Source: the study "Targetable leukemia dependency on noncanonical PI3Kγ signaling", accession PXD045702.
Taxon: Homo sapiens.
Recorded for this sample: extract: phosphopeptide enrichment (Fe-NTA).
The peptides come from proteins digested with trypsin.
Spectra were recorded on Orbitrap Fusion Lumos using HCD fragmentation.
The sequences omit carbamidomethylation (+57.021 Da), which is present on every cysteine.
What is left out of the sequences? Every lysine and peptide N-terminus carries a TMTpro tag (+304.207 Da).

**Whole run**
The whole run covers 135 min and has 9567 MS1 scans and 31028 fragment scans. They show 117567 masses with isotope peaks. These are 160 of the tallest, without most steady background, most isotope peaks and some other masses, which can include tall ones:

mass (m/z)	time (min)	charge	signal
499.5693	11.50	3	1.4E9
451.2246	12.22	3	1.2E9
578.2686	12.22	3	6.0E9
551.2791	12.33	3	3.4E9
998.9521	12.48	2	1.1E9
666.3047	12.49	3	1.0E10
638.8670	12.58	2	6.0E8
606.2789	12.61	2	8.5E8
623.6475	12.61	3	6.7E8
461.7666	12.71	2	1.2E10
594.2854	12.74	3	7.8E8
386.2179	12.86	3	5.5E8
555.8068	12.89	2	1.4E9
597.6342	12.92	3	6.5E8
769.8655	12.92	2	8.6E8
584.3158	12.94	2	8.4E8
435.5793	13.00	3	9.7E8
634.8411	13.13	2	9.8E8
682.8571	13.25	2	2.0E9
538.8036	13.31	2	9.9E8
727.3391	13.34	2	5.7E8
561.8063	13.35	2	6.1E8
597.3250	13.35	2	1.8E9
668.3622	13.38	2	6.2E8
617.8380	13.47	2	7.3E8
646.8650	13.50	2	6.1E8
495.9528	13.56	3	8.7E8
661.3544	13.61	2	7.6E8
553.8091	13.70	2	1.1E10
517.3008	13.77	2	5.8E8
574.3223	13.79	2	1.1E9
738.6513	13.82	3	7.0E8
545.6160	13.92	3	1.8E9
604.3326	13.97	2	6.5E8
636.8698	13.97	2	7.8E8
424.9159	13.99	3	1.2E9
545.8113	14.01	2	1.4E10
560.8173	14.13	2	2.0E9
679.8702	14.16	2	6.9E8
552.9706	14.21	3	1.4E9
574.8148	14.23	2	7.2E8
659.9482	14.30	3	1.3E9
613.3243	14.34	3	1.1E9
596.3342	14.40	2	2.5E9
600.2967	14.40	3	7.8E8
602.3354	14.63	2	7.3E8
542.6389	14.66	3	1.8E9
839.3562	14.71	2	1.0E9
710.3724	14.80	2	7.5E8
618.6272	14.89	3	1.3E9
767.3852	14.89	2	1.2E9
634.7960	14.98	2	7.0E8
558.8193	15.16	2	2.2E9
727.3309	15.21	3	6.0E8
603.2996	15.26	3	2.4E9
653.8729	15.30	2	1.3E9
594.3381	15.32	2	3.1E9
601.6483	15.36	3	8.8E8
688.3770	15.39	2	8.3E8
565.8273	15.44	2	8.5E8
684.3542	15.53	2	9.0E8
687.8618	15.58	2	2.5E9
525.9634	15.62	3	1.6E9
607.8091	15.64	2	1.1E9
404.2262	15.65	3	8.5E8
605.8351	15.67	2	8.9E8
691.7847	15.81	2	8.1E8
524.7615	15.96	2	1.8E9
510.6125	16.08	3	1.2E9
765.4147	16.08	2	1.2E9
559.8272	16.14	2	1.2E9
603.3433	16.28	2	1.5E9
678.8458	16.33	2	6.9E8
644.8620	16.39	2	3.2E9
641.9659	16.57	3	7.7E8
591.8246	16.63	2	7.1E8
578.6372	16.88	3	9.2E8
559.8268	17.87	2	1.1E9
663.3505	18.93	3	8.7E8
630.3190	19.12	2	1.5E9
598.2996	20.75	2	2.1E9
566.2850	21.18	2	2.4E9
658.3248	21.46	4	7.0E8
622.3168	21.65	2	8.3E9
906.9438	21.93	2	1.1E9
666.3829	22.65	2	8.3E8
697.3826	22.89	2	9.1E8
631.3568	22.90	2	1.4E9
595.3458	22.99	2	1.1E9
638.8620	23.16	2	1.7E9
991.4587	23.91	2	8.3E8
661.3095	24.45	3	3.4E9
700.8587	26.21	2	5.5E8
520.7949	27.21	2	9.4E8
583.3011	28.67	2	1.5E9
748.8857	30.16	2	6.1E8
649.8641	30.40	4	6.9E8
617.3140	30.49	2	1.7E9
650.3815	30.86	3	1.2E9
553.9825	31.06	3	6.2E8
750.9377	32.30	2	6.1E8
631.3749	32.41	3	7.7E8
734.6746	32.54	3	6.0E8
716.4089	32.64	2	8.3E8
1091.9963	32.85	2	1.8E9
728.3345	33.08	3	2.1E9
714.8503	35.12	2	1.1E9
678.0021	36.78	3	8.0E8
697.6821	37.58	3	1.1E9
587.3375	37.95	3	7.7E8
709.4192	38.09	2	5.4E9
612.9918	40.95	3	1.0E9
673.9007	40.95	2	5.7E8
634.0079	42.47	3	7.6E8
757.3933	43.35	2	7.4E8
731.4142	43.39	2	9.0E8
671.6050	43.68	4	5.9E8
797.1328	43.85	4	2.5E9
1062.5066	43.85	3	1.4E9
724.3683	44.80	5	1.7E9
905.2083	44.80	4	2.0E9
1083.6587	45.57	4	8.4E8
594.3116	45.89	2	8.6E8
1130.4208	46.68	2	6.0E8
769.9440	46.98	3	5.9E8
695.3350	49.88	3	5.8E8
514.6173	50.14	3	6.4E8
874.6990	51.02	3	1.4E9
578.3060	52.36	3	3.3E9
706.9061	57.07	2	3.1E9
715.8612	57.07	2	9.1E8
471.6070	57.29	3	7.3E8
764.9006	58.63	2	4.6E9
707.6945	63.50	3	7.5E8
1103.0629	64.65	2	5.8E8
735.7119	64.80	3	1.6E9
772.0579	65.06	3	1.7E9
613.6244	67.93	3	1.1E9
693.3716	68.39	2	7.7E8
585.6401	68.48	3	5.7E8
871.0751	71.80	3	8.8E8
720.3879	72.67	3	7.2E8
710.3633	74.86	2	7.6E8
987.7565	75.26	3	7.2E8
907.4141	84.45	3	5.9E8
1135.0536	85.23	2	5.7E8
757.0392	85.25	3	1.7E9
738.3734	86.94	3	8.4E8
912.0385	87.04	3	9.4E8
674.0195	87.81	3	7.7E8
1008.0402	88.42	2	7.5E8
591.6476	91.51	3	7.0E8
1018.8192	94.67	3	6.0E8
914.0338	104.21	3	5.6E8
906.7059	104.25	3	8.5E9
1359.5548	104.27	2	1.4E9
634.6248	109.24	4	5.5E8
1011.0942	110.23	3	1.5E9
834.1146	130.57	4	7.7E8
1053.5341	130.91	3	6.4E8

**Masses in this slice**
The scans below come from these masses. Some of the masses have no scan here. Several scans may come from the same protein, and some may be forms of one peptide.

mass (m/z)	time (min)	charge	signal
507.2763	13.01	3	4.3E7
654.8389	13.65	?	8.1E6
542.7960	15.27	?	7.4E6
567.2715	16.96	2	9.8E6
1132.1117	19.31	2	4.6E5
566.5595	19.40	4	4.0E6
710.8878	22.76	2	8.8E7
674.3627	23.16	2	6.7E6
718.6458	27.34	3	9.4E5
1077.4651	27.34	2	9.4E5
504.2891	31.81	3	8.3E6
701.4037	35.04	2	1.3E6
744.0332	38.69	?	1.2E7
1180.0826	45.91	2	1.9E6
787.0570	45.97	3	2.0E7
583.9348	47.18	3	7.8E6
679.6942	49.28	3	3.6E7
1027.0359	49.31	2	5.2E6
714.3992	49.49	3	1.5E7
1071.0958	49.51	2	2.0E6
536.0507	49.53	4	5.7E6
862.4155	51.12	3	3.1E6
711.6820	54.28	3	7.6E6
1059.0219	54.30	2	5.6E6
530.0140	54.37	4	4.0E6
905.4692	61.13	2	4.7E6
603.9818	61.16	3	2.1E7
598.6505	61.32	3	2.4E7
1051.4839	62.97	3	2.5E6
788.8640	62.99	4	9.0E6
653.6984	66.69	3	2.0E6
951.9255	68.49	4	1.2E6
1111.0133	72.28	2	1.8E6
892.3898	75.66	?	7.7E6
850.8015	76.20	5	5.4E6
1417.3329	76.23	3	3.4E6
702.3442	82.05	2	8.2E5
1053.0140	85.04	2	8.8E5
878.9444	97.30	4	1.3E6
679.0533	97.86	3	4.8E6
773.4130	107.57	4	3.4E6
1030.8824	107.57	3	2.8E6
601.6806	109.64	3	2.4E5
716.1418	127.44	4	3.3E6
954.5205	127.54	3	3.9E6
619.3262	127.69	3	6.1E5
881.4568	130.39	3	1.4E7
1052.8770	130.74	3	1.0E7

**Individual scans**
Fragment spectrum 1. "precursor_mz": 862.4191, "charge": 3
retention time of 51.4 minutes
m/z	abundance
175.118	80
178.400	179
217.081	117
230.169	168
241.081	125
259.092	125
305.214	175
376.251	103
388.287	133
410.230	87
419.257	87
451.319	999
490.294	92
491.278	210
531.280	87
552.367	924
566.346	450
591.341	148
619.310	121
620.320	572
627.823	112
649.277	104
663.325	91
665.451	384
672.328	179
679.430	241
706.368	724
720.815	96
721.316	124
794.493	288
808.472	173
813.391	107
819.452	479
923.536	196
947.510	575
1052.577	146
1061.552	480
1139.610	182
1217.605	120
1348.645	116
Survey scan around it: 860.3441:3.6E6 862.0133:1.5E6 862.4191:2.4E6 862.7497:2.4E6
Peptide call: NATDLQNSS(ph)MSEEELTK
Estimated probability: 70%
Not ruled out: NATDLQNS(ph)SMSEEELTK - 25%
The peaks do not settle the modification site.
Source protein: Peroxisomal biogenesis factor 19 (PEX19, P40855)
Assigned peaks under the best match: 451.319 y1; 552.367 y2; 706.368 b4; 947.510 b6; 1061.552 b7; 819.452 b5; 665.451 y3; 794.493 y4; 923.536 y5; 1139.610 y7; 305.214 tag ion; 591.341 b3; 1052.577 y6; 259.092 internal EE; 241.081 internal EE-18; 1217.605 b9-98; 217.081 internal TD; 1348.645 b10-98; 490.294 b2; 419.257 b1

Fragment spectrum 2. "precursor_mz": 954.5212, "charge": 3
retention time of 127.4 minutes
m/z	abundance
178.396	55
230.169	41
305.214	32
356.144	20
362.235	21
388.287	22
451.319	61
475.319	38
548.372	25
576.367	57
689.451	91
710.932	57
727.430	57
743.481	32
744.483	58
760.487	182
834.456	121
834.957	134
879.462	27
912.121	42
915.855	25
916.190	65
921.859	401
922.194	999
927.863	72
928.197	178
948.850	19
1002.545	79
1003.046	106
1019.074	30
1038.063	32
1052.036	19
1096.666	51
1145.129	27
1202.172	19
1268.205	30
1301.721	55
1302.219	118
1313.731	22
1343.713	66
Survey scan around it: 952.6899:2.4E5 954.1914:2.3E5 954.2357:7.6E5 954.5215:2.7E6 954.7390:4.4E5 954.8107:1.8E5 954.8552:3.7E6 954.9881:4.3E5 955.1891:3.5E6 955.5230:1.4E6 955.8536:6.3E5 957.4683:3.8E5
Peptide call: GLTLAPGLS(ph)PARPLFGSDFEK
Estimated probability: 90%
Source protein: Interferon regulatory factor 2-binding protein 1 (IRF2BP1, Q8IU81)
Assigned peaks: 922.194 precursor-98^3+ iso1; 921.859 precursor-98^3+; 760.487 b5; 834.957 y12^2+ iso1; 834.456 y12^2+; 1003.046 y16-98^2+ iso1; 689.451 b4; 1002.545 y16-98^2+; 1343.713 y9; 451.319 y1; 576.367 b3; 727.430 y3; 710.932 b12-98^2+; 1096.666 b9-98; 475.319 b2; 1038.063 y17-98^2+; 305.214 tag ion; 1019.074 b18-98^2+; 1145.129 y19-98^2+; 548.372 a3; 362.235 b1; 948.850 precursor-17^3+

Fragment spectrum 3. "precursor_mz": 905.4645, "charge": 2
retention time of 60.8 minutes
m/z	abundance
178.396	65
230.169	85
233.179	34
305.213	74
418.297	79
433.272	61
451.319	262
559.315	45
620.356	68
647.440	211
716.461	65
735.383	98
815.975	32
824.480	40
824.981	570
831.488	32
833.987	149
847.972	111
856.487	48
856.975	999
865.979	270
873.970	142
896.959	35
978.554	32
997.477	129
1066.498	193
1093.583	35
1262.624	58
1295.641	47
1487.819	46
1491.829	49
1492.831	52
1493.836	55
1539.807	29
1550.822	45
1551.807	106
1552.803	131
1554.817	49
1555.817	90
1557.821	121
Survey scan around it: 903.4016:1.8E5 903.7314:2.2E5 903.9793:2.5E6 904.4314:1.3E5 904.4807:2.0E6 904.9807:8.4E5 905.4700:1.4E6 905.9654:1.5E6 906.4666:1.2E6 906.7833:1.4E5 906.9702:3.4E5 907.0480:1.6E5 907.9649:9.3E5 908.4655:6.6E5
Peptide call: QGS(ph)LAM(ox)EELK
Estimated probability: 90%
Source protein: Leukosialin (SPN, P16150)
Assigned peaks: 451.319 y1; 305.213 tag ion; 433.272 b1; 856.487 precursor-98^2+; 559.315 b3-98; 896.959 precursor-17^2+

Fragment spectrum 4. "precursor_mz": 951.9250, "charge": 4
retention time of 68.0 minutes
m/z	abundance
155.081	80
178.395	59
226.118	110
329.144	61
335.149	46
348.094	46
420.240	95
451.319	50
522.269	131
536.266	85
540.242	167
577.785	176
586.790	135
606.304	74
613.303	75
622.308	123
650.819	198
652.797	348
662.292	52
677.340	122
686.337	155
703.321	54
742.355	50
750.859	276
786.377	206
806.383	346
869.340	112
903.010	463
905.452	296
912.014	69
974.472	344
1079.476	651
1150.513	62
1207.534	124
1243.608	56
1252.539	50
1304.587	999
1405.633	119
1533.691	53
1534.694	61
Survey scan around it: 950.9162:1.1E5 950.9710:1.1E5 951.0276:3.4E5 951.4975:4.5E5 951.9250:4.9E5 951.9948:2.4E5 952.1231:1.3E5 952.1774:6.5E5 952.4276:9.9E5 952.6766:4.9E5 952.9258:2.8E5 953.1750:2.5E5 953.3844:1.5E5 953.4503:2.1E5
Peptide call: N(deam)GEAEVS(ph)PTAGAEAVSGGGSGTGATPGAPLCCTLCR
Estimated probability: 90%
Source protein: Interferon regulatory factor 2-binding protein 1 (IRF2BP1, Q8IU81)
Assigned peaks: 1304.587 y11; 1079.476 y8; 652.797 y11^2+; 806.383 b5; 974.472 b7-98; 905.452 b6; 540.242 y8^2+; 1207.534 y10; 677.340 b4; 1405.633 y12; 869.340 y6; 226.118 internal PGA; 420.240 b1; 155.081 internal PG; 606.304 b3; 1150.513 y9; 329.144 internal AGAE; 1534.694 y14 iso1; 1243.608 b10-98; 703.321 y12^2+; 1533.691 y14; 1252.539 b9-18; 335.149 y2

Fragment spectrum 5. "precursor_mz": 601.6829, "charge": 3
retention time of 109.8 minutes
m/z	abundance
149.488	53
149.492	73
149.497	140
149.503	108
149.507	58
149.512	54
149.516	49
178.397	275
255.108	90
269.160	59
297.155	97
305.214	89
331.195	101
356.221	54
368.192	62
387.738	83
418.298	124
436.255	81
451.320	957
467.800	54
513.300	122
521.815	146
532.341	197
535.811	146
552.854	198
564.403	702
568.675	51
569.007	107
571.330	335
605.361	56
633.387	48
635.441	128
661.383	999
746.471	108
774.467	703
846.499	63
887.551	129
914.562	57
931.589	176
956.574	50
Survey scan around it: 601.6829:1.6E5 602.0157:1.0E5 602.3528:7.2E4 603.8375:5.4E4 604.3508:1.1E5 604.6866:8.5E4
Peptide call: INEILS(ph)NALK
Estimated probability: 99%
Source protein: Heterogeneous nuclear ribonucleoprotein M (HNRNPM, P52272)
Assigned peaks: 661.383 b3; 451.320 y1; 774.467 b4; 564.403 y2; 532.341 b2; 931.589 y6-98; 887.551 b5; 635.441 y3; 418.298 b1; 746.471 a4; 305.214 tag ion; 956.574 b6-98; 633.387 a3

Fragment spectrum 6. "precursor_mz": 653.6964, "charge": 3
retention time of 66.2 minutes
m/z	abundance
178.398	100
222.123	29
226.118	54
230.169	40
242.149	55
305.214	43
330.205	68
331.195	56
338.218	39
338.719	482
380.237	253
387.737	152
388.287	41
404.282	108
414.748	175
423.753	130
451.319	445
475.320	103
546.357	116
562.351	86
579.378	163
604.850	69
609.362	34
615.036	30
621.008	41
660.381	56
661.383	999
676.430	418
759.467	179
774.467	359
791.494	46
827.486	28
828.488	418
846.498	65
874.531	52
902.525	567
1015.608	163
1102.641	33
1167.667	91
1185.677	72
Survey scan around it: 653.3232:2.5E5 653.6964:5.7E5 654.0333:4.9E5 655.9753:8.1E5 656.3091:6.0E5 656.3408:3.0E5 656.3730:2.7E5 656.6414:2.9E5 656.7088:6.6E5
Peptide call: VAADLQLST(ph)PQK
Estimated probability: 99%
Source protein: Zinc finger protein 644 (ZNF644, Q9H582)
Assigned peaks: 661.383 b4; 902.525 b6; 338.719 y3^2+; 451.319 y1; 676.430 y3; 774.467 b5; 380.237 y4-98^2+; 759.467 y4-98; 579.378 y2; 1015.608 b7; 423.753 y5-98^2+; 546.357 b3; 404.282 b1; 475.320 b2; 562.351 y2-17; 1185.677 b9-98; 330.205 y3-17^2+; 846.498 y5-98; 242.149 internal LQ; 226.118 internal PQ; 874.531 a6; 305.214 tag ion; 1102.641 b8

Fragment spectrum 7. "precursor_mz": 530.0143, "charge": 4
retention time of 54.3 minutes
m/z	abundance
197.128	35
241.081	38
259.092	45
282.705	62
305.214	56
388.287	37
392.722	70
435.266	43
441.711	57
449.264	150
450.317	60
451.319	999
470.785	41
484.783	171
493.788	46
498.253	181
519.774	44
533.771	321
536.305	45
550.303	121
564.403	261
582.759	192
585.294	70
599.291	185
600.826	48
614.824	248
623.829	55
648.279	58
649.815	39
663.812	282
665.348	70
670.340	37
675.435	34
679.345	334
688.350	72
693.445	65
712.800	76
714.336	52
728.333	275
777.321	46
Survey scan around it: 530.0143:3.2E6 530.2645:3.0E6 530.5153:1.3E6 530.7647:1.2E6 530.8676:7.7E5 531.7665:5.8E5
Peptide call: S(ph)RQGS(ph)LAMEELK
Estimated probability: 99%
Source protein: Leukosialin (SPN, P16150)
Assigned peaks: 451.319 y1; 533.771 b7-98^2+; 663.812 b9-98^2+; 728.333 b10-98^2+; 564.403 y2; 582.759 b7^2+; 599.291 b8-98^2+; 498.253 b6-98^2+; 712.800 b9^2+; 693.445 y3; 282.705 y2^2+; 648.279 b8^2+; 441.711 b5-98^2+; 305.214 tag ion; 777.321 b10^2+; 259.092 internal EE; 241.081 internal EE-18; 675.435 y3-18

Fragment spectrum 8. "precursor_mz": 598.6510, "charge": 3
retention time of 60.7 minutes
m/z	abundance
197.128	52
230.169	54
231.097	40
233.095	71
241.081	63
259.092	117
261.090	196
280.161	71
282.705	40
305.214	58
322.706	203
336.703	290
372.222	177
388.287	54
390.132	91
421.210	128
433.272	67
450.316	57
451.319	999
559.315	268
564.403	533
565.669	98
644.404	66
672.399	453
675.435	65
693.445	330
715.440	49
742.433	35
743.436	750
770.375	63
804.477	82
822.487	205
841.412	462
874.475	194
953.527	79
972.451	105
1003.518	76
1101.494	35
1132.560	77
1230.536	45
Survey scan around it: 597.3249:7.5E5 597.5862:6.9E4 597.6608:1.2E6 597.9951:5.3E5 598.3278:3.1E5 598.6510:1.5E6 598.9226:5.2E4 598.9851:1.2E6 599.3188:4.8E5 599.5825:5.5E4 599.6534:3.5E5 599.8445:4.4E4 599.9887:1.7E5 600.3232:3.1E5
Compared with scan 7, the neutral mass is about 323.10 Da lighter. Recurring here: scan 7's y1, y2, y2^2+ and y3.
Peptide call: QGS(ph)LAMEELK
Estimated probability: 99%
Source protein: Leukosialin (SPN, P16150)
Assigned peaks: 451.319 y1; 743.436 b5-98; 564.403 y2; 841.412 b5; 672.399 b4-98; 693.445 y3; 559.315 b3-98; 822.487 y4; 261.090 internal ME; 874.475 b6-98; 259.092 internal EE; 972.451 b6; 390.132 internal MEE; 804.477 y4-18; 953.527 y5; 1132.560 b8-98; 1003.518 b7-98; 233.095 internal ME-28; 433.272 b1; 675.435 y3-18; 770.375 b4; 241.081 internal EE-18; 305.214 tag ion; 1230.536 b8; 231.097 internal EE-28; 282.705 y2^2+; 1101.494 b7

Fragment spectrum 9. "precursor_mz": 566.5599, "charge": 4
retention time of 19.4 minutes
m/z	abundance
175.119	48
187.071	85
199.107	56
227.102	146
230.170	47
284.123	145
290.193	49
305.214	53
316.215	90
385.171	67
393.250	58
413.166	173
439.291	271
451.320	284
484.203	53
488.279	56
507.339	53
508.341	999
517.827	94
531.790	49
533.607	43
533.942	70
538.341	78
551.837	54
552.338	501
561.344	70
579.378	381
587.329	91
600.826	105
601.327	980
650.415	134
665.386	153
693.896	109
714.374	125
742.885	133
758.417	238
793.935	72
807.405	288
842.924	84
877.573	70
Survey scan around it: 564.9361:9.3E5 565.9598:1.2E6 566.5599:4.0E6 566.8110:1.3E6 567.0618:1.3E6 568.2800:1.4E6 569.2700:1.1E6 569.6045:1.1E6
Peptide call: KAS(ph)PEPEGEAAGK
Estimated probability: 99%
Source protein: Interferon regulatory factor 2-binding protein 1 (IRF2BP1, Q8IU81)
Assigned peaks: 508.341 y2; 601.327 b5^2+; 552.338 b5-98^2+; 579.378 y3; 807.405 b9^2+; 451.320 y1; 439.291 b3-98^2+; 758.417 b9-98^2+; 413.166 internal EPEG; 665.386 b7-98^2+; 227.102 internal PE; 284.123 internal PEG; 650.415 y4; 742.885 b8^2+; 714.374 b7^2+; 693.896 b8-98^2+; 187.071 internal EG; 842.924 b10^2+; 793.935 b10-98^2+; 877.573 b3-98; 199.107 internal PE-28; 488.279 b3^2+; 484.203 internal PEGEA; 305.214 tag ion; 290.193 y3^2+; 531.790 y8^2+

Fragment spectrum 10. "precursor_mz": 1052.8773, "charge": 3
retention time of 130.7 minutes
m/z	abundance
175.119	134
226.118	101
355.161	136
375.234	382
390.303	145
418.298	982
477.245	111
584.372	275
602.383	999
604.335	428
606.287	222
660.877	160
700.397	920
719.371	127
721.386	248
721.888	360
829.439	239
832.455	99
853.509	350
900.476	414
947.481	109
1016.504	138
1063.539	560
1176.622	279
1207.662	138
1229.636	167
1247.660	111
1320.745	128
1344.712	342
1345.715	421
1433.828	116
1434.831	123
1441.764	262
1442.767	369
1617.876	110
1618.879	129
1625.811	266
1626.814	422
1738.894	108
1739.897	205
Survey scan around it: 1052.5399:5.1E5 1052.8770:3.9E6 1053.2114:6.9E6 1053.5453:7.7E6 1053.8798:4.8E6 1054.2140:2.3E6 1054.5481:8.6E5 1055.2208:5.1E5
Peptide call: LPSPPGPQELLDS(ph)PPALYAEPLDSLR
Estimated probability: 99%
Source protein: Docking protein 1 (DOK1, Q99704)
Assigned peaks: 602.383 b3; 418.298 b1; 700.397 y6; 1063.539 y9; 1626.814 y15-98 iso1; 1345.715 y12 iso1; 900.476 y8; 375.234 y3; 1442.767 y13 iso1; 721.888 y13^2+ iso1; 853.509 b6; 1344.712 y12; 1176.622 y10; 584.372 b3-18; 1625.811 y15-98; 1441.764 y13; 721.386 y13^2+; 829.439 y7; 606.287 internal PPGPQE; 1739.897 y16-98 iso1; 390.303 a1; 1207.662 b9; 355.161 internal PQE; 175.119 y1; 1618.879 b13-98 iso1; 1320.745 b10; 1434.831 b11 iso1; 1433.828 b11; 477.245 internal PPGPQ; 1247.660 y11; 1617.876 b13-98; 1738.894 y16-98; 226.118 internal PQ

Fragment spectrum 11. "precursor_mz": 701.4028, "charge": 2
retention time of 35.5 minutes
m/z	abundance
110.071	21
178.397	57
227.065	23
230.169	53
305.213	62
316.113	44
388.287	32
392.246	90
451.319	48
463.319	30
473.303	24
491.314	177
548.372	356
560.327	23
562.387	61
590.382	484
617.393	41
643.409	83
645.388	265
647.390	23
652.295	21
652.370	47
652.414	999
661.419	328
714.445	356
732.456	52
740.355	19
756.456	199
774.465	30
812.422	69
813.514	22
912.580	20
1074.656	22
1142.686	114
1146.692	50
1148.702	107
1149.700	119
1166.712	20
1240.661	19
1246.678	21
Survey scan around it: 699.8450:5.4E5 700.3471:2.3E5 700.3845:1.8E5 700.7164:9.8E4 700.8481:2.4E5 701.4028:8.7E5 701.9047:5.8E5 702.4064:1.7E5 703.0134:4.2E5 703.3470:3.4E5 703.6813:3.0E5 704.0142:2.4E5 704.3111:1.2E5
Peptide call: TLAPS(ph)PK
Estimated probability: 95%
Source protein: Mitotic checkpoint serine/threonine-protein kinase BUB1 (BUB1, O43683)
Assigned peaks: 652.414 precursor-98^2+; 590.382 b3; 714.445 y4-98; 548.372 y2; 756.456 b5-98; 812.422 y4; 305.213 tag ion; 562.387 a3; 451.319 y1; 617.393 y3-98

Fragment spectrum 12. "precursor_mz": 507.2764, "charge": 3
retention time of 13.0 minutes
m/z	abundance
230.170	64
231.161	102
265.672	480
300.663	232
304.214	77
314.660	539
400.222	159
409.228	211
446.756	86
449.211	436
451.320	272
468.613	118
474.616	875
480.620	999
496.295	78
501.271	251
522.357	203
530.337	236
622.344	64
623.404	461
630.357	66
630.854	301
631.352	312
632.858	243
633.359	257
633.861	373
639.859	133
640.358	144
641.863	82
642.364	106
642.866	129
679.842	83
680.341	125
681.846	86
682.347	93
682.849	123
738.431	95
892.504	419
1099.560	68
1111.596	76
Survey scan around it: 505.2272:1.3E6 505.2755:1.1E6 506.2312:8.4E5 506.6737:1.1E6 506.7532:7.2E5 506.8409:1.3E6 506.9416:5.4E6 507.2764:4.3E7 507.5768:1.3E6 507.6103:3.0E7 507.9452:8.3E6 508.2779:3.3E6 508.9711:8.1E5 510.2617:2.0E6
Peptide call: RS(ph)PGDTAK
Estimated probability: 99%
Source protein: Peroxisomal biogenesis factor 19 (PEX19, P40855)
Assigned peaks: 474.616 precursor-98^3+; 314.660 b2^2+; 265.672 b2-98^2+; 623.404 y3; 449.211 b5^2+; 892.504 y6; 451.320 y1; 501.271 precursor-18^3+; 530.337 b2-98; 522.357 y2; 400.222 b5-98^2+; 231.161 b1^2+; 738.431 y4; 446.756 y6^2+

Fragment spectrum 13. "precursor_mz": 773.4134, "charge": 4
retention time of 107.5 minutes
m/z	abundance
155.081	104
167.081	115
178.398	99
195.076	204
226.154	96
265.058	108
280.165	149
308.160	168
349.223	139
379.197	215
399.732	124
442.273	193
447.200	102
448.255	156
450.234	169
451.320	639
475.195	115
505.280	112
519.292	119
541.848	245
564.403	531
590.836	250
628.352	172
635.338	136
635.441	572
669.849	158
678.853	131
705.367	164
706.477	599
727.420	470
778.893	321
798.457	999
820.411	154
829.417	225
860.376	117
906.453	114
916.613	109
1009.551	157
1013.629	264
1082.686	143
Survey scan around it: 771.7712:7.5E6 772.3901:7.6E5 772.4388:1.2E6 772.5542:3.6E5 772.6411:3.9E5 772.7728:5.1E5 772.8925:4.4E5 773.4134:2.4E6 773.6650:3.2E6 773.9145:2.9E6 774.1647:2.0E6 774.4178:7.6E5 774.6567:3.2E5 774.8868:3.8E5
Peptide call: HWVAPGGPYSAETPGVPS(ph)PIAALK
Estimated probability: 99%
Source protein: Interferon regulatory factor 2-binding protein 1 (IRF2BP1, Q8IU81)
Assigned peaks: 798.457 b4; 451.320 y1; 706.477 y4; 635.441 y3; 564.403 y2; 727.420 b3; 778.893 b12^2+; 590.836 y8^2+; 541.848 y8-98^2+; 829.417 b13^2+; 442.273 b1; 628.352 b2; 705.367 b11-18^2+; 669.849 b10-18^2+; 1009.551 b7; 448.255 b5^2+; 820.411 b13-18^2+; 1082.686 y8-98; 635.338 b9^2+; 678.853 b10^2+; 399.732 b4^2+; 475.195 internal PS(ph)PI; 906.453 b15^2+; 505.280 b7^2+; 916.613 y6; 265.058 internal PS(ph); 155.081 internal PG

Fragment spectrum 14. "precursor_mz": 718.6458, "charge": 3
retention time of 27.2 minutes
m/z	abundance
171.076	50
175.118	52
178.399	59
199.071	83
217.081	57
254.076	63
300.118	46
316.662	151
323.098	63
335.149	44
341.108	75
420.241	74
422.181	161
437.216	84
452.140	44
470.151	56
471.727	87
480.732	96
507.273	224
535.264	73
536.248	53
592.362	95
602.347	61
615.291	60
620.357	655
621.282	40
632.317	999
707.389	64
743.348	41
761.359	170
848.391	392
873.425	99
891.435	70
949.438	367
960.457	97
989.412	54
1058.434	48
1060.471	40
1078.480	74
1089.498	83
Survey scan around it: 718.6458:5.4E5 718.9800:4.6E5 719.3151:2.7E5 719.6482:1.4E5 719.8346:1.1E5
Peptide call: DSISS(ph)DSETSEPLSCR
Estimated probability: 90%
Not ruled out: DSIS(ph)SDSETSEPLSCR - 5%
The peaks do not settle the modification site.
Source protein: Lysine-specific demethylase 4A (KDM4A, O75164)
Assigned peaks under the best match: 632.317 y5; 620.357 b3; 848.391 y7; 949.438 y8; 507.273 b2; 761.359 y6; 422.181 y3; 316.662 y5^2+; 592.362 a3; 199.071 internal SE-18; 420.241 b1; 1078.480 y9; 535.264 y4; 891.435 b6-98; 707.389 b4; 602.347 b3-18; 615.291 y5-17; 217.081 internal SE; 989.412 b6; 175.118 y1; 1058.434 b7-18; 335.149 y2; 743.348 y6-18; 1060.471 y9-18

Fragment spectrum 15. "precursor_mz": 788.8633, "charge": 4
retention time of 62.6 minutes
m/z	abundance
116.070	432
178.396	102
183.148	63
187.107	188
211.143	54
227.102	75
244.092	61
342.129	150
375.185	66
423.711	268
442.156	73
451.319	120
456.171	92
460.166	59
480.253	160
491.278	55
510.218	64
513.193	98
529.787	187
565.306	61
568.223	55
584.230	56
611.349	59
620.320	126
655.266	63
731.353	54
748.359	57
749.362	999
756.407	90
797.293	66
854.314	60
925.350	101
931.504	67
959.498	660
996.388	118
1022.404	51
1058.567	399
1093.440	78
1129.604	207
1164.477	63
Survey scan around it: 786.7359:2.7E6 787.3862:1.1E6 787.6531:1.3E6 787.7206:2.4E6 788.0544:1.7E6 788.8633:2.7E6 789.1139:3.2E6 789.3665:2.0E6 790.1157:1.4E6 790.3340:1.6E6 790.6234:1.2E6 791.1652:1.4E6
Peptide call: GEEEPLVASEDGAVDAPAPDEPEGGDGAAP
Estimated probability: 90%
Source protein: Leukosialin (SPN, P16150)
Assigned peaks: 749.362 b4; 959.498 b6; 116.070 y1; 1058.567 b7; 1129.604 b8; 187.107 y2; 342.129 internal PDE; 620.320 b3; 996.388 y11-18; 513.193 internal PEGGDG; 456.171 internal PEGGD; 1093.440 y12-18; 227.102 internal EP; 931.504 a6; 510.218 internal PAPDE; 655.266 y8-18; 1164.477 y13-18; 183.148 internal PL-28; 244.092 internal DGA; 568.223 internal PDEPE; 491.278 b2; 211.143 internal PL; 731.353 b4-18

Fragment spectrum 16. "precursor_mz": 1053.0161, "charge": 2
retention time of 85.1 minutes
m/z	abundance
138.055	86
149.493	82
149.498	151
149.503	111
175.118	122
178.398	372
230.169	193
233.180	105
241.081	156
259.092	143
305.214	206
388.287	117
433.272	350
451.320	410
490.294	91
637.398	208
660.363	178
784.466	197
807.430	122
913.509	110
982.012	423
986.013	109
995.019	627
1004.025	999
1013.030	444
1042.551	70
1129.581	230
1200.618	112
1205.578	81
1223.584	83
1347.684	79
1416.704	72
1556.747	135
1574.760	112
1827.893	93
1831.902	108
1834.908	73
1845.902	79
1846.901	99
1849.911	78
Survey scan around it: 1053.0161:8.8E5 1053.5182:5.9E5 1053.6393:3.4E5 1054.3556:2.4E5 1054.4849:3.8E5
Peptide call: QGTS(ph)FASEEFWK
Estimated probability: 90%
Not ruled out: QGT(ph)SFASEEFWK - 10%
The peaks do not settle the modification site.
Source protein: Prickle-like protein 1 (PRICKLE1, Q96MT3)
Assigned peaks under the best match: 1004.025 precursor-98^2+; 451.320 y1; 433.272 b1; 1129.581 y6; 637.398 y2; 305.214 tag ion; 784.466 y3; 660.363 b4-98; 241.081 internal EE-18; 259.092 internal EE; 807.430 b5-98; 1200.618 y7; 913.509 y4; 490.294 b2; 1223.584 b9-98; 1347.684 y8; 1416.704 y9-98; 1042.551 y5

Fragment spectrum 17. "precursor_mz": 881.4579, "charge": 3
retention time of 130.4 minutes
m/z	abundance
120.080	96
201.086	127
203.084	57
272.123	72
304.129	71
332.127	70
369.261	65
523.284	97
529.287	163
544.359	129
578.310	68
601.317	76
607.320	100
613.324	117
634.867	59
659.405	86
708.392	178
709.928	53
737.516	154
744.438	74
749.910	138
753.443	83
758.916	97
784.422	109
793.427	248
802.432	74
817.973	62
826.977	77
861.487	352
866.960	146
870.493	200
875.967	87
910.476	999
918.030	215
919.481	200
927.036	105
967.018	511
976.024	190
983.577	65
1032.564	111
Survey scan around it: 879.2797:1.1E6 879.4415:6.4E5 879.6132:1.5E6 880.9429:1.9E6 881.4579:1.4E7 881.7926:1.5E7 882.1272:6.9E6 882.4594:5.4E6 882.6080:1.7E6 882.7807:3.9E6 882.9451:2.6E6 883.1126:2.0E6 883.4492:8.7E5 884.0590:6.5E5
Peptide call: KPAS(ph)ITETSFSLLMAEAAS
Estimated probability: 95%
Source protein: Zinc finger protein 644 (ZNF644, Q9H582)
Assigned peaks: 910.476 b11-18^2+; 967.018 b12-18^2+; 793.427 b9-18^2+; 919.481 b11^2+; 870.493 b11-98^2+; 976.024 b12^2+; 708.392 b7^2+; 737.516 b1; 866.960 b10-18^2+; 749.910 b8-18^2+; 544.359 b5-98^2+; 201.086 internal AE; 1032.564 b13^2+; 927.036 b12-98^2+; 758.916 b8^2+; 120.080 immonium F; 875.967 b10^2+; 659.405 b7-98^2+; 753.443 b9-98^2+; 826.977 b10-98^2+; 802.432 b9^2+; 272.123 internal AEA; 332.127 internal MAE; 369.261 b1^2+; 983.577 b13-98^2+; 634.867 b6-18^2+; 203.084 internal MA; 709.928 b8-98^2+

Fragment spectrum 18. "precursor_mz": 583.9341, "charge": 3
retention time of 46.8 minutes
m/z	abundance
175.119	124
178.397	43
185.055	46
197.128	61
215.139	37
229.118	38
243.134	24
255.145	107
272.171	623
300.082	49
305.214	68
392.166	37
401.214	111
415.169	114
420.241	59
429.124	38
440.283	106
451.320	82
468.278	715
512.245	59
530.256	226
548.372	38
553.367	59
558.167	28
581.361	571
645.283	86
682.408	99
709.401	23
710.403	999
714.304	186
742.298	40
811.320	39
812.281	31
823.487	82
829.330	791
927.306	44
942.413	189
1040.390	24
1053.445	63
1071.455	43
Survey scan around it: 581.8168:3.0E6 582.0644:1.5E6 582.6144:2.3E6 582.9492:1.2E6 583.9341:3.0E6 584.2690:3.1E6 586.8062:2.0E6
Peptide call: YIEIDS(ph)DEEPR
Estimated probability: 99%
Source protein: Protein SDA1 homolog (SDAD1, Q9NVU7)
Assigned peaks: 710.403 b3; 829.330 y7-98; 468.278 b1; 272.171 y2; 581.361 b2; 530.256 y4; 942.413 y8-98; 714.304 y6-98; 175.119 y1; 415.169 y7-98^2+; 401.214 y3; 255.145 y2-17; 440.283 a1; 682.408 a3; 645.283 y5; 823.487 b4; 305.214 tag ion; 512.245 y4-18; 553.367 a2; 927.306 y7; 1071.455 y9-98; 229.118 internal ID; 215.139 internal IE-28; 812.281 y6; 1040.390 y8; 243.134 internal IE

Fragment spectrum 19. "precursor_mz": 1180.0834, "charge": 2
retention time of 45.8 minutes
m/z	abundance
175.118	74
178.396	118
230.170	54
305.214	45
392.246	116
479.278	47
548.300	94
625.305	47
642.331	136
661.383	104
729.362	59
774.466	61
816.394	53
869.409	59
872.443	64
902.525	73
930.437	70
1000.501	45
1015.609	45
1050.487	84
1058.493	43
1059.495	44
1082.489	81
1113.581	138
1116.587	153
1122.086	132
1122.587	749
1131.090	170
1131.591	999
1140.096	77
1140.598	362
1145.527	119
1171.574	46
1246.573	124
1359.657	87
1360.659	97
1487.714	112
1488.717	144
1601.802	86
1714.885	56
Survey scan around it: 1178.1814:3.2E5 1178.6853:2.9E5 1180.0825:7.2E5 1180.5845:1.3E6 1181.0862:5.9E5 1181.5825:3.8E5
Peptide call: SSS(ph)LIQLTSQNSSPNQQR
Estimated probability: 95%
Source protein: Cleavage and polyadenylation specificity factor subunit 4 (CPSF4, O95639)
Assigned peaks: 1131.090 precursor-98^2+; 1488.717 y13 iso1; 1113.581 b7; 642.331 y5; 1246.573 y11; 1145.527 y10; 392.246 b1; 1487.714 y13; 661.383 b4-98; 1360.659 y12 iso1; 548.300 b3-98; 1359.657 y12; 175.118 y1; 902.525 b6-98; 930.437 y8; 872.443 b5; 774.466 b5-98; 729.362 y6; 816.394 y7; 625.305 y5-17; 479.278 b2; 1171.574 precursor-17^2+; 1000.501 b6; 1015.609 b7-98; 305.214 tag ion; 1059.495 y9 iso1; 1058.493 y9

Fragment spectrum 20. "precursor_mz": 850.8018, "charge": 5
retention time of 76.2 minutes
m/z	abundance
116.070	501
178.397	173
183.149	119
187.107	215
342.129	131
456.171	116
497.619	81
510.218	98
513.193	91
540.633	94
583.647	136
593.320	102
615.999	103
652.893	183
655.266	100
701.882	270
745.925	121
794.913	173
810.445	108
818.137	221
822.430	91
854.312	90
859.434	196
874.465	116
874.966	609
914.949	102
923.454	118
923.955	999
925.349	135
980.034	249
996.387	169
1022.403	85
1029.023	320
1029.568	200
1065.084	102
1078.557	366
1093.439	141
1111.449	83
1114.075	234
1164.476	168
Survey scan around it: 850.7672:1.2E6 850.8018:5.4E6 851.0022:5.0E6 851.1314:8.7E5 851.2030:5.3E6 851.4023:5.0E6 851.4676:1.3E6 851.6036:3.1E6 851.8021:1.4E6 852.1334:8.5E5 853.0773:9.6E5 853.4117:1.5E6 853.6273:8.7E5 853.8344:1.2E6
Peptide call: SGSGPS(ph)LKGEEEPLVASEDGAVDAPAPDEPEGGDGAAP
Estimated probability: 85%
Source protein: Leukosialin (SPN, P16150)
Assigned peaks: 923.955 b12^2+; 874.966 b12-98^2+; 116.070 y1; 1078.557 b15^2+; 1029.023 b14^2+; 701.882 b8^2+; 980.034 b14-98^2+; 1114.075 b16^2+; 187.107 y2; 1029.568 b15-98^2+; 859.434 b11^2+; 652.893 b8-98^2+; 794.913 b10^2+; 996.387 y11-18; 1164.476 y13-18; 1093.439 y12-18; 342.129 internal PDE; 745.925 b10-98^2+; 456.171 internal PEGGD; 810.445 b11-98^2+; 914.949 b12-18^2+; 593.320 b4; 1065.084 b16-98^2+; 655.266 y8-18; 510.218 internal PAPDE; 513.193 internal PEGGDG; 1111.449 y12

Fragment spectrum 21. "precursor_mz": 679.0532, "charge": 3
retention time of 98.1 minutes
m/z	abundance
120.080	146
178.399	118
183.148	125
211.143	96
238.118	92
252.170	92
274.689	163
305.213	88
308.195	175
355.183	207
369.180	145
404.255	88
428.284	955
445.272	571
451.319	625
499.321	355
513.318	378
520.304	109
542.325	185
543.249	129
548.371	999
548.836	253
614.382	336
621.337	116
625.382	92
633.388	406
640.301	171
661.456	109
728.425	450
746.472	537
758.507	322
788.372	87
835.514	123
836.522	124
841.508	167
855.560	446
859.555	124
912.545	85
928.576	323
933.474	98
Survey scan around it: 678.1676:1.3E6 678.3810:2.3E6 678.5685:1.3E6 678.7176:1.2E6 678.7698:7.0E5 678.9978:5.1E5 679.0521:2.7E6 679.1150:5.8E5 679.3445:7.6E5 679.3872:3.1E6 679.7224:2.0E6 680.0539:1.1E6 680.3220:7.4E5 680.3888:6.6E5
Peptide call: QSLLLS(ph)PALNYK
Estimated probability: 99%
Source protein: Prickle-like protein 1 (PRICKLE1, Q96MT3)
Assigned peaks: 451.319 y1; 746.472 b4; 728.425 y3; 633.388 b3; 614.382 y2; 928.576 b6-98; 841.508 y4; 859.555 b5; 520.304 b2; 305.213 tag ion; 912.545 y5

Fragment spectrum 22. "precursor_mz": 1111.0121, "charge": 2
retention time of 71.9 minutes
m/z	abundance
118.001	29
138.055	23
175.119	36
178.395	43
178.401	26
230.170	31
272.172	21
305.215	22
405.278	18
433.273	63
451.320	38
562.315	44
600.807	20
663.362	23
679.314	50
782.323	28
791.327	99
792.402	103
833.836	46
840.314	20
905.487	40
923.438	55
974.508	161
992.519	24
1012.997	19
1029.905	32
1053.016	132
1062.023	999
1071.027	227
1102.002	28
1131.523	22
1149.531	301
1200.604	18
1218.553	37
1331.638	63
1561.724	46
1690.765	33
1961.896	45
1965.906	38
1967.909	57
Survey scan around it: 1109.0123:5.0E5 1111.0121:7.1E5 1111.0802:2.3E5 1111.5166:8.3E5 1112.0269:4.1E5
Peptide call: QETELS(ph)PEMISSGSWR
Estimated probability: 99%
Source protein: Phenylalanine--tRNA ligase alpha subunit (FARSA, Q9Y285)
Assigned peaks: 1062.023 precursor-98^2+; 1149.531 y10; 974.508 b6-98; 792.402 b4; 433.273 b1; 1331.638 b9-98; 923.438 y8; 679.314 y6; 1561.724 y14-98; 562.315 b2; 905.487 b5; 1218.553 y11-98; 175.119 y1; 1690.765 y15-98; 1102.002 precursor-18^2+; 663.362 b3; 305.215 tag ion; 1131.523 y10-18; 405.278 a1; 1200.604 b8-98

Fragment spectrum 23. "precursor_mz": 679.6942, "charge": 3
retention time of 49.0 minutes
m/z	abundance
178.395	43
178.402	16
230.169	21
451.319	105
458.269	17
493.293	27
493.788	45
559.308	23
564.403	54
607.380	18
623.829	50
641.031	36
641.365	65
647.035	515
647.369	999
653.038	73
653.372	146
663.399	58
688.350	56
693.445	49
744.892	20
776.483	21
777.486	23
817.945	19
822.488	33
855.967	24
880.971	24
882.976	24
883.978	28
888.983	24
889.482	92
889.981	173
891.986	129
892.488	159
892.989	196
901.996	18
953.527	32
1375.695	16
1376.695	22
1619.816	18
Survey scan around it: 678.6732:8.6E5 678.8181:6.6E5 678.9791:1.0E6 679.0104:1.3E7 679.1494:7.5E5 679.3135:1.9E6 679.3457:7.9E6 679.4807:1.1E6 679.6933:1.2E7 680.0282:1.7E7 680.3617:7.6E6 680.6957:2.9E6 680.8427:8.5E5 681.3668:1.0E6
Compared with scan 7, this peptide measures about 79.97 Da lighter. The peaks in common include scan 7's y1, y2 and y3.
Peptide call: SRQGS(ph)LAMEELK
Estimated probability: 75%
Not ruled out: S(ph)RQGSLAMEELK - 20%
The peaks do not settle the modification site.
Source protein: Leukosialin (SPN, P16150)
Assigned peaks under the best match: 647.369 precursor-98^3+ iso1; 647.035 precursor-98^3+; 451.319 y1; 688.350 b10-98^2+; 564.403 y2; 623.829 b9-98^2+; 693.445 y3; 493.788 b7-98^2+; 822.488 y4; 953.527 y5; 559.308 b8-98^2+; 1376.695 b10-98 iso1; 744.892 b11-98^2+; 458.269 b6-98^2+; 1375.695 b10-98

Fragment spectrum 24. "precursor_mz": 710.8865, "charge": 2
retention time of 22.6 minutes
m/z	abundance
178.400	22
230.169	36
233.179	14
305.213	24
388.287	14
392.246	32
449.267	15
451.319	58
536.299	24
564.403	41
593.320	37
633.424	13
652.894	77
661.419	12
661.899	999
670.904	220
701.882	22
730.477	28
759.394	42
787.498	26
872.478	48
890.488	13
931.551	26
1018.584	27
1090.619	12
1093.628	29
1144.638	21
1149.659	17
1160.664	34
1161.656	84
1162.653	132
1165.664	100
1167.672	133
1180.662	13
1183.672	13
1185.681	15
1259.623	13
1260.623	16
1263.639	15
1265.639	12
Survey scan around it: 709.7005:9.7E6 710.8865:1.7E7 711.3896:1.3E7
Peptide call: SGSGPS(ph)LK
Estimated probability: 99%
Source protein: Leukosialin (SPN, P16150)
Assigned peaks: 661.899 precursor-98^2+; 451.319 y1; 872.478 b7-98; 759.394 b6-98; 564.403 y2; 593.320 b4; 392.246 b1; 730.477 y4-98; 931.551 y7-98; 787.498 y5-98; 305.213 tag ion; 536.299 b3; 701.882 precursor-18^2+; 449.267 b2; 633.424 y3-98

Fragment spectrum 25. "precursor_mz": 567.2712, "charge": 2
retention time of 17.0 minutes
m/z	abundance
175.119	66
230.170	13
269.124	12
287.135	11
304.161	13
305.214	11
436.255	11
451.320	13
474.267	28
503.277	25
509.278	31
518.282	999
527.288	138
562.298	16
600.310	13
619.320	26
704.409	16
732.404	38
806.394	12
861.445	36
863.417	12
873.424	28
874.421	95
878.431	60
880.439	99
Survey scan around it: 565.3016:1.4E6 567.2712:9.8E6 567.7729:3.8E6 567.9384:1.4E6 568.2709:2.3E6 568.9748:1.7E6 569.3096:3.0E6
Peptide call: MGS(ph)GIER
Estimated probability: 99%
Source protein: Heterogeneous nuclear ribonucleoprotein M (HNRNPM, P52272)
Assigned peaks: 518.282 precursor-98^2+; 175.119 y1; 732.404 b5-98; 861.445 b6-98; 474.267 y4; 619.320 b4-98; 562.298 b3-98; 304.161 y2; 600.310 y6-98; 436.255 b1; 305.214 tag ion; 287.135 y2-17

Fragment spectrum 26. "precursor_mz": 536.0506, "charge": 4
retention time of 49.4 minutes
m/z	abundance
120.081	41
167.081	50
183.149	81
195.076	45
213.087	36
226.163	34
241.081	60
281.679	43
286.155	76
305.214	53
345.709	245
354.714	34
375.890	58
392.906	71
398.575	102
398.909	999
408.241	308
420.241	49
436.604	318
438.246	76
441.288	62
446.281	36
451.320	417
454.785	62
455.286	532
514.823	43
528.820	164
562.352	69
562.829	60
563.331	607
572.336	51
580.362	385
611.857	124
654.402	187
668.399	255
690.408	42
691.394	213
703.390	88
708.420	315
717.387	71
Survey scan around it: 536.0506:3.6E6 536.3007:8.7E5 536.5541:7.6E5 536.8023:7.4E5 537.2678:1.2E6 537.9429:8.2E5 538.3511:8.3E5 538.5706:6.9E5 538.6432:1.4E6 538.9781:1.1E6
Peptide call: DGKFS(ph)PIQEK
Estimated probability: 99%
Source protein: Mitotic checkpoint serine/threonine-protein kinase BUB1 (BUB1, O43683)
Assigned peaks: 563.331 y2-17; 455.286 b3^2+; 451.320 y1; 580.362 y2; 708.420 y3; 668.399 b7-98^2+; 345.709 y3-18^2+; 691.394 y3-17; 528.820 b4^2+; 611.857 b6-98^2+; 717.387 b7^2+; 562.352 y2-18; 305.214 tag ion; 420.241 b1; 281.679 y2-18^2+; 690.408 y3-18; 120.081 immonium F; 446.281 b3-18^2+; 354.714 y3^2+; 226.163 y1^2+

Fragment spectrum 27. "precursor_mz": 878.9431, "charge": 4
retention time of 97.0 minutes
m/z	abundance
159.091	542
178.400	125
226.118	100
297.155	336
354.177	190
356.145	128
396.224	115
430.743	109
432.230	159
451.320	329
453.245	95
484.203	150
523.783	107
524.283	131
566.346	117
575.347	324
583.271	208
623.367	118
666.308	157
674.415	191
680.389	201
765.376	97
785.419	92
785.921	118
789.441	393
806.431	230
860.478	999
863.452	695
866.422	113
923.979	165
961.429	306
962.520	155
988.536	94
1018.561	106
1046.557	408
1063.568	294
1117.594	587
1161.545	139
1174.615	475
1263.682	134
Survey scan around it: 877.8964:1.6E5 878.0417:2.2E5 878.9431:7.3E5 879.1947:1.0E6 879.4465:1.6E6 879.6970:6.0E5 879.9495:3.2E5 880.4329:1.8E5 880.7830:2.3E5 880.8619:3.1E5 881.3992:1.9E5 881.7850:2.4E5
Peptide call: NGVVDAWAGPAQVPEEGAVTVTVGGS(ph)GGDK
Estimated probability: 99%
Source protein: Leukosialin (SPN, P16150)
Assigned peaks: 860.478 b6; 863.452 y7-98; 1117.594 b8; 159.091 immonium W; 1174.615 b9; 1046.557 b7; 789.441 b5; 297.155 internal PAQ; 451.320 y1; 575.347 b3; 961.429 y7; 1063.568 y9-98; 806.431 y6-98; 583.271 internal PEEGAV; 680.389 y4; 674.415 b4; 354.177 internal GPAQ; 432.230 y7-98^2+; 962.520 y8-98; 484.203 internal PEEGA; 1161.545 y9; 1263.682 y11-98; 356.145 internal PEE; 623.367 y3; 566.346 y2; 396.224 internal PAQV; 1018.561 a7; 226.118 internal AGP

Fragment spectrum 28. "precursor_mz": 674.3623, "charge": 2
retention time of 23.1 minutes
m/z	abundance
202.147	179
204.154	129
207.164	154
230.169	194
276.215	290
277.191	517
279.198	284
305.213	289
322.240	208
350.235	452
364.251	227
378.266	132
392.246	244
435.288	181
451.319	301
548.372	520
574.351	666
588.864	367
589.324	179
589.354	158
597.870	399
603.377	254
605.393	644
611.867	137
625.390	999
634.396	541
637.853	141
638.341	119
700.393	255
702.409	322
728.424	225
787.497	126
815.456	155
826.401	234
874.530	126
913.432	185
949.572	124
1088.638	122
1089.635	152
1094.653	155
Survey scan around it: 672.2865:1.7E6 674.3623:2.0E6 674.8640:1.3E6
Peptide call: SSPS(ph)PGK
Estimated probability: 55%
Not ruled out: SS(ph)PSPGK - 35%
The peaks do not settle the modification site.
Source protein: Ubiquitin-conjugating enzyme E2 H (UBE2H, P62256)
Assigned peaks under the best match: 605.393 y3; 451.319 y1; 305.213 tag ion; 392.246 b1; 364.251 a1

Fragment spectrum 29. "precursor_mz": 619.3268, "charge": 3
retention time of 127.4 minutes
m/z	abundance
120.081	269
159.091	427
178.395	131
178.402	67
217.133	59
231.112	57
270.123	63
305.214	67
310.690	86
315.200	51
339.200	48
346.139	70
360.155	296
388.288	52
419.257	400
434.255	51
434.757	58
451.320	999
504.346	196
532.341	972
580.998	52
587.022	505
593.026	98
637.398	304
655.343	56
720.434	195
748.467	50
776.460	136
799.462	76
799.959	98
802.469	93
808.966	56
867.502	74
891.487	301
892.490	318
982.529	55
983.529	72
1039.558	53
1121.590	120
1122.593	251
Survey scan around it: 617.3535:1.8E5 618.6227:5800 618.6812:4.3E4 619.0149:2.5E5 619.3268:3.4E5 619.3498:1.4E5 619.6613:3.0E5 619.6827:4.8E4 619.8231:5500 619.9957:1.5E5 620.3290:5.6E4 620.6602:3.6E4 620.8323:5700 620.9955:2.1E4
Peptide call: NLPFDFT(ph)WK
Estimated probability: 99%
Source protein: Heterogeneous nuclear ribonucleoprotein M (HNRNPM, P52272)
Assigned peaks: 451.320 y1; 532.341 b2; 159.091 immonium W; 419.257 b1; 892.490 b5 iso1; 637.398 y2; 891.487 b5; 360.155 internal PFD; 120.081 immonium F; 504.346 a2; 720.434 y3-98; 776.460 b4; 1121.590 b7-98; 310.690 y2-17^2+; 867.502 y4-98; 305.214 tag ion; 982.529 y5-98; 434.255 y4-98^2+; 748.467 a4

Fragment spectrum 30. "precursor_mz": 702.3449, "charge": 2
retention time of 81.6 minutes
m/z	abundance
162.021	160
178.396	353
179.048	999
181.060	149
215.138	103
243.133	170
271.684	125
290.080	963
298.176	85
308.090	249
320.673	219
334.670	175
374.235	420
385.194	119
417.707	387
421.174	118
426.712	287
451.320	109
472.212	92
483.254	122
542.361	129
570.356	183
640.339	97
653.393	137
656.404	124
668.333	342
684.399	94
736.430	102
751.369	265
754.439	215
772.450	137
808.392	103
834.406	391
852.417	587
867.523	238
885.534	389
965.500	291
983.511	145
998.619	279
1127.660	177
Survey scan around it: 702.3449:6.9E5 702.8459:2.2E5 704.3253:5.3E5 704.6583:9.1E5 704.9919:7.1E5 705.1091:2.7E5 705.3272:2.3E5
Peptide call: unknown

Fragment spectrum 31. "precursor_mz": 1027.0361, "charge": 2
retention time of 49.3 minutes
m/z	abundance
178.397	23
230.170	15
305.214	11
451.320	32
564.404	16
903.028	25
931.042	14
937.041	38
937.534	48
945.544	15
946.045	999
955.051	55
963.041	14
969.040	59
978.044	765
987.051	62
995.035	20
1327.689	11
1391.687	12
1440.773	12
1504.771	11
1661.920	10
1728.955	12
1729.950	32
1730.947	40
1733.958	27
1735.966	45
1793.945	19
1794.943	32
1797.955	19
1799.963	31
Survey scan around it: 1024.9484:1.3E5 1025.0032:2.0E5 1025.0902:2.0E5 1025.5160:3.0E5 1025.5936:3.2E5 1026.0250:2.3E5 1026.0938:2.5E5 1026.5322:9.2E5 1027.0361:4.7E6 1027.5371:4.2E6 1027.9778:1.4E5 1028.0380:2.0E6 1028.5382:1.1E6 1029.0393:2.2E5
Peptide call: S(ph)RQGSLAM(ox)EELK
Estimated probability: 30%
Not ruled out: SRQGS(ph)LAM(ox)EELK - 30%
The peaks do not settle the modification site.
Source protein: Leukosialin (SPN, P16150), if the peptide is right
Assigned peaks under the best match: 978.044 precursor-98^2+; 451.320 y1; 995.035 precursor-64^2+; 564.404 y2; 1391.687 b10-98; 1504.771 b11-98; 305.214 tag ion

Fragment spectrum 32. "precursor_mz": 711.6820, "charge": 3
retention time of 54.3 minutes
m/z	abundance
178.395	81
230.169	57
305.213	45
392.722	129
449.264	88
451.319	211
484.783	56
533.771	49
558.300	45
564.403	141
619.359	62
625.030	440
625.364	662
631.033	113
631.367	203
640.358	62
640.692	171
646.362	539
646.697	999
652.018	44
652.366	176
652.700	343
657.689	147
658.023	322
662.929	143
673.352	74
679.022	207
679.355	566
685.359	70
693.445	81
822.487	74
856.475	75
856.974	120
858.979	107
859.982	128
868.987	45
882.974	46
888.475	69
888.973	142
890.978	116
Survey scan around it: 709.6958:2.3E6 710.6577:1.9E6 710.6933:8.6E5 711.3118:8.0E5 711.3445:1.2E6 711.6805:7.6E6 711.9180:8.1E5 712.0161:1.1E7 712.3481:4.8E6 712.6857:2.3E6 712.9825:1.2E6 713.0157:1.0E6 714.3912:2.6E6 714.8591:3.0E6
Compared with scan 7, this peptide measures about 16.00 Da heavier. Recurring here: scan 7's y1, y2 and y3.
Peptide call: S(ph)RQGS(ph)LAM(ox)EELK
Estimated probability: 90%
Source protein: Leukosialin (SPN, P16150)
Assigned peaks: 451.319 y1; 679.022 precursor-98^3+; 564.403 y2; 693.445 y3; 822.487 y4; 640.358 y9-98^2+; 533.771 b7-98^2+; 305.213 tag ion

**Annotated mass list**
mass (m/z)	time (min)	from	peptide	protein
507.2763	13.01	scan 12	RS(ph)PGDTAK	PEX19
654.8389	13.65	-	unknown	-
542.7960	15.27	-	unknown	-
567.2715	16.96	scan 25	MGS(ph)GIER	HNRNPM
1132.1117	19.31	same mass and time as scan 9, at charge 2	KAS(ph)PEPEGEAAGK	IRF2BP1
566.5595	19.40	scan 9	KAS(ph)PEPEGEAAGK	IRF2BP1
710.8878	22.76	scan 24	SGSGPS(ph)LK	SPN
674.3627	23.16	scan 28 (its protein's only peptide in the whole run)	SSPS(ph)PGK (site uncertain)	UBE2H (rests on one peptide)
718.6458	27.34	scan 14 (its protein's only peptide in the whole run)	DSISS(ph)DSETSEPLSCR (site uncertain)	KDM4A (rests on one peptide)
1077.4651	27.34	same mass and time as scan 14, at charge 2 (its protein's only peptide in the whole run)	DSISS(ph)DSETSEPLSCR (site uncertain)	KDM4A (rests on one peptide)
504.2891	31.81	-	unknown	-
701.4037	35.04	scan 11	TLAPS(ph)PK	BUB1
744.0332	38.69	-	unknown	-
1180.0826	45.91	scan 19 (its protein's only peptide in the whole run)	SSS(ph)LIQLTSQNSSPNQQR	CPSF4 (rests on one peptide)
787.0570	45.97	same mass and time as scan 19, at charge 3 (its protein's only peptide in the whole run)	SSS(ph)LIQLTSQNSSPNQQR	CPSF4 (rests on one peptide)
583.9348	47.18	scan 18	YIEIDS(ph)DEEPR	SDAD1
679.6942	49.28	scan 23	SRQGS(ph)LAMEELK (site uncertain)	SPN
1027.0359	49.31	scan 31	S(ph)RQGSLAM(ox)EELK (only a guess)	SPN, if the peptide is right
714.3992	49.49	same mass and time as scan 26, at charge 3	DGKFS(ph)PIQEK	BUB1
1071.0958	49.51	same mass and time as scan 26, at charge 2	DGKFS(ph)PIQEK	BUB1
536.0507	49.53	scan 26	DGKFS(ph)PIQEK	BUB1
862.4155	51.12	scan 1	NATDLQNSS(ph)MSEEELTK (site uncertain)	PEX19
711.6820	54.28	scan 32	S(ph)RQGS(ph)LAM(ox)EELK	SPN
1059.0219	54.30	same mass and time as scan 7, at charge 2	S(ph)RQGS(ph)LAMEELK	SPN
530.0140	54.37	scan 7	S(ph)RQGS(ph)LAMEELK	SPN
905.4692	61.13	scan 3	QGS(ph)LAM(ox)EELK	SPN
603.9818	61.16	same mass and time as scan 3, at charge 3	QGS(ph)LAM(ox)EELK	SPN
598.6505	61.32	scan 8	QGS(ph)LAMEELK	SPN
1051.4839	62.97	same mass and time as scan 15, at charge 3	GEEEPLVASEDGAVDAPAPDEPEGGDGAAP	SPN
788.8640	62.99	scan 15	GEEEPLVASEDGAVDAPAPDEPEGGDGAAP	SPN
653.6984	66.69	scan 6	VAADLQLST(ph)PQK	ZNF644
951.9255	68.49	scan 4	N(deam)GEAEVS(ph)PTAGAEAVSGGGSGTGATPGAPLCCTLCR	IRF2BP1
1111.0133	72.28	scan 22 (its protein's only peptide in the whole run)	QETELS(ph)PEMISSGSWR	FARSA (rests on one peptide)
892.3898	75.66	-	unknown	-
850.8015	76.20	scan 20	SGSGPS(ph)LKGEEEPLVASEDGAVDAPAPDEPEGGDGAAP	SPN
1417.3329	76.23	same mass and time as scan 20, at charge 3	SGSGPS(ph)LKGEEEPLVASEDGAVDAPAPDEPEGGDGAAP	SPN
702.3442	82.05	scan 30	unknown	-
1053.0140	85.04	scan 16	QGTS(ph)FASEEFWK (site uncertain)	PRICKLE1
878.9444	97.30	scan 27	NGVVDAWAGPAQVPEEGAVTVTVGGS(ph)GGDK	SPN
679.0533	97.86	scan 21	QSLLLS(ph)PALNYK	PRICKLE1
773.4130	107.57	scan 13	HWVAPGGPYSAETPGVPS(ph)PIAALK	IRF2BP1
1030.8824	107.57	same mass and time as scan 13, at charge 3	HWVAPGGPYSAETPGVPS(ph)PIAALK	IRF2BP1
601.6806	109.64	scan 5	INEILS(ph)NALK	HNRNPM
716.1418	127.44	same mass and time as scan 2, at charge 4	GLTLAPGLS(ph)PARPLFGSDFEK	IRF2BP1
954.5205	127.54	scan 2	GLTLAPGLS(ph)PARPLFGSDFEK	IRF2BP1
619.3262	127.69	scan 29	NLPFDFT(ph)WK	HNRNPM
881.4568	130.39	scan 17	KPAS(ph)ITETSFSLLMAEAAS	ZNF644
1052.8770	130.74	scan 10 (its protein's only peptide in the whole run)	LPSPPGPQELLDS(ph)PPALYAEPLDSLR	DOK1 (rests on one peptide)

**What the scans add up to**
- Scans 1 and 12: 2 peptides of Peroxisomal biogenesis factor 19 (PEX19, P40855). These scans cover residues 53-60 and 139-155 of its 299 residues.
- Scans 2, 4, 9 and 13: 4 peptides of Interferon regulatory factor 2-binding protein 1 (IRF2BP1, Q8IU81). These scans cover residues 178-198, 382-394, 404-427 and 472-507 of its 584 residues.
- Scans 3, 7, 8, 15, 20, 23, 24, 27 and 32: 6 peptides of Leukosialin (SPN, P16150). These scans cover residues 297-326 and 351-400 of its 400 residues. Scan 31 may belong here too.
- Scans 5, 25 and 29: 3 peptides of Heterogeneous nuclear ribonucleoprotein M (HNRNPM, P52272). These scans cover residues 372-381, 450-456 and 659-667 of its 730 residues.
- Scans 6 and 17: 2 peptides of Zinc finger protein 644 (ZNF644, Q9H582). These scans cover residues 157-168 and 1309-1327 of its 1327 residues.
- Scans 11 and 26: 2 peptides of Mitotic checkpoint serine/threonine-protein kinase BUB1 (BUB1, O43683). These scans cover residues 589-595 and 651-660 of its 1085 residues.
- Scans 16 and 21: 2 peptides of Prickle-like protein 1 (PRICKLE1, Q96MT3). These scans cover residues 348-359 and 383-394 of its 831 residues.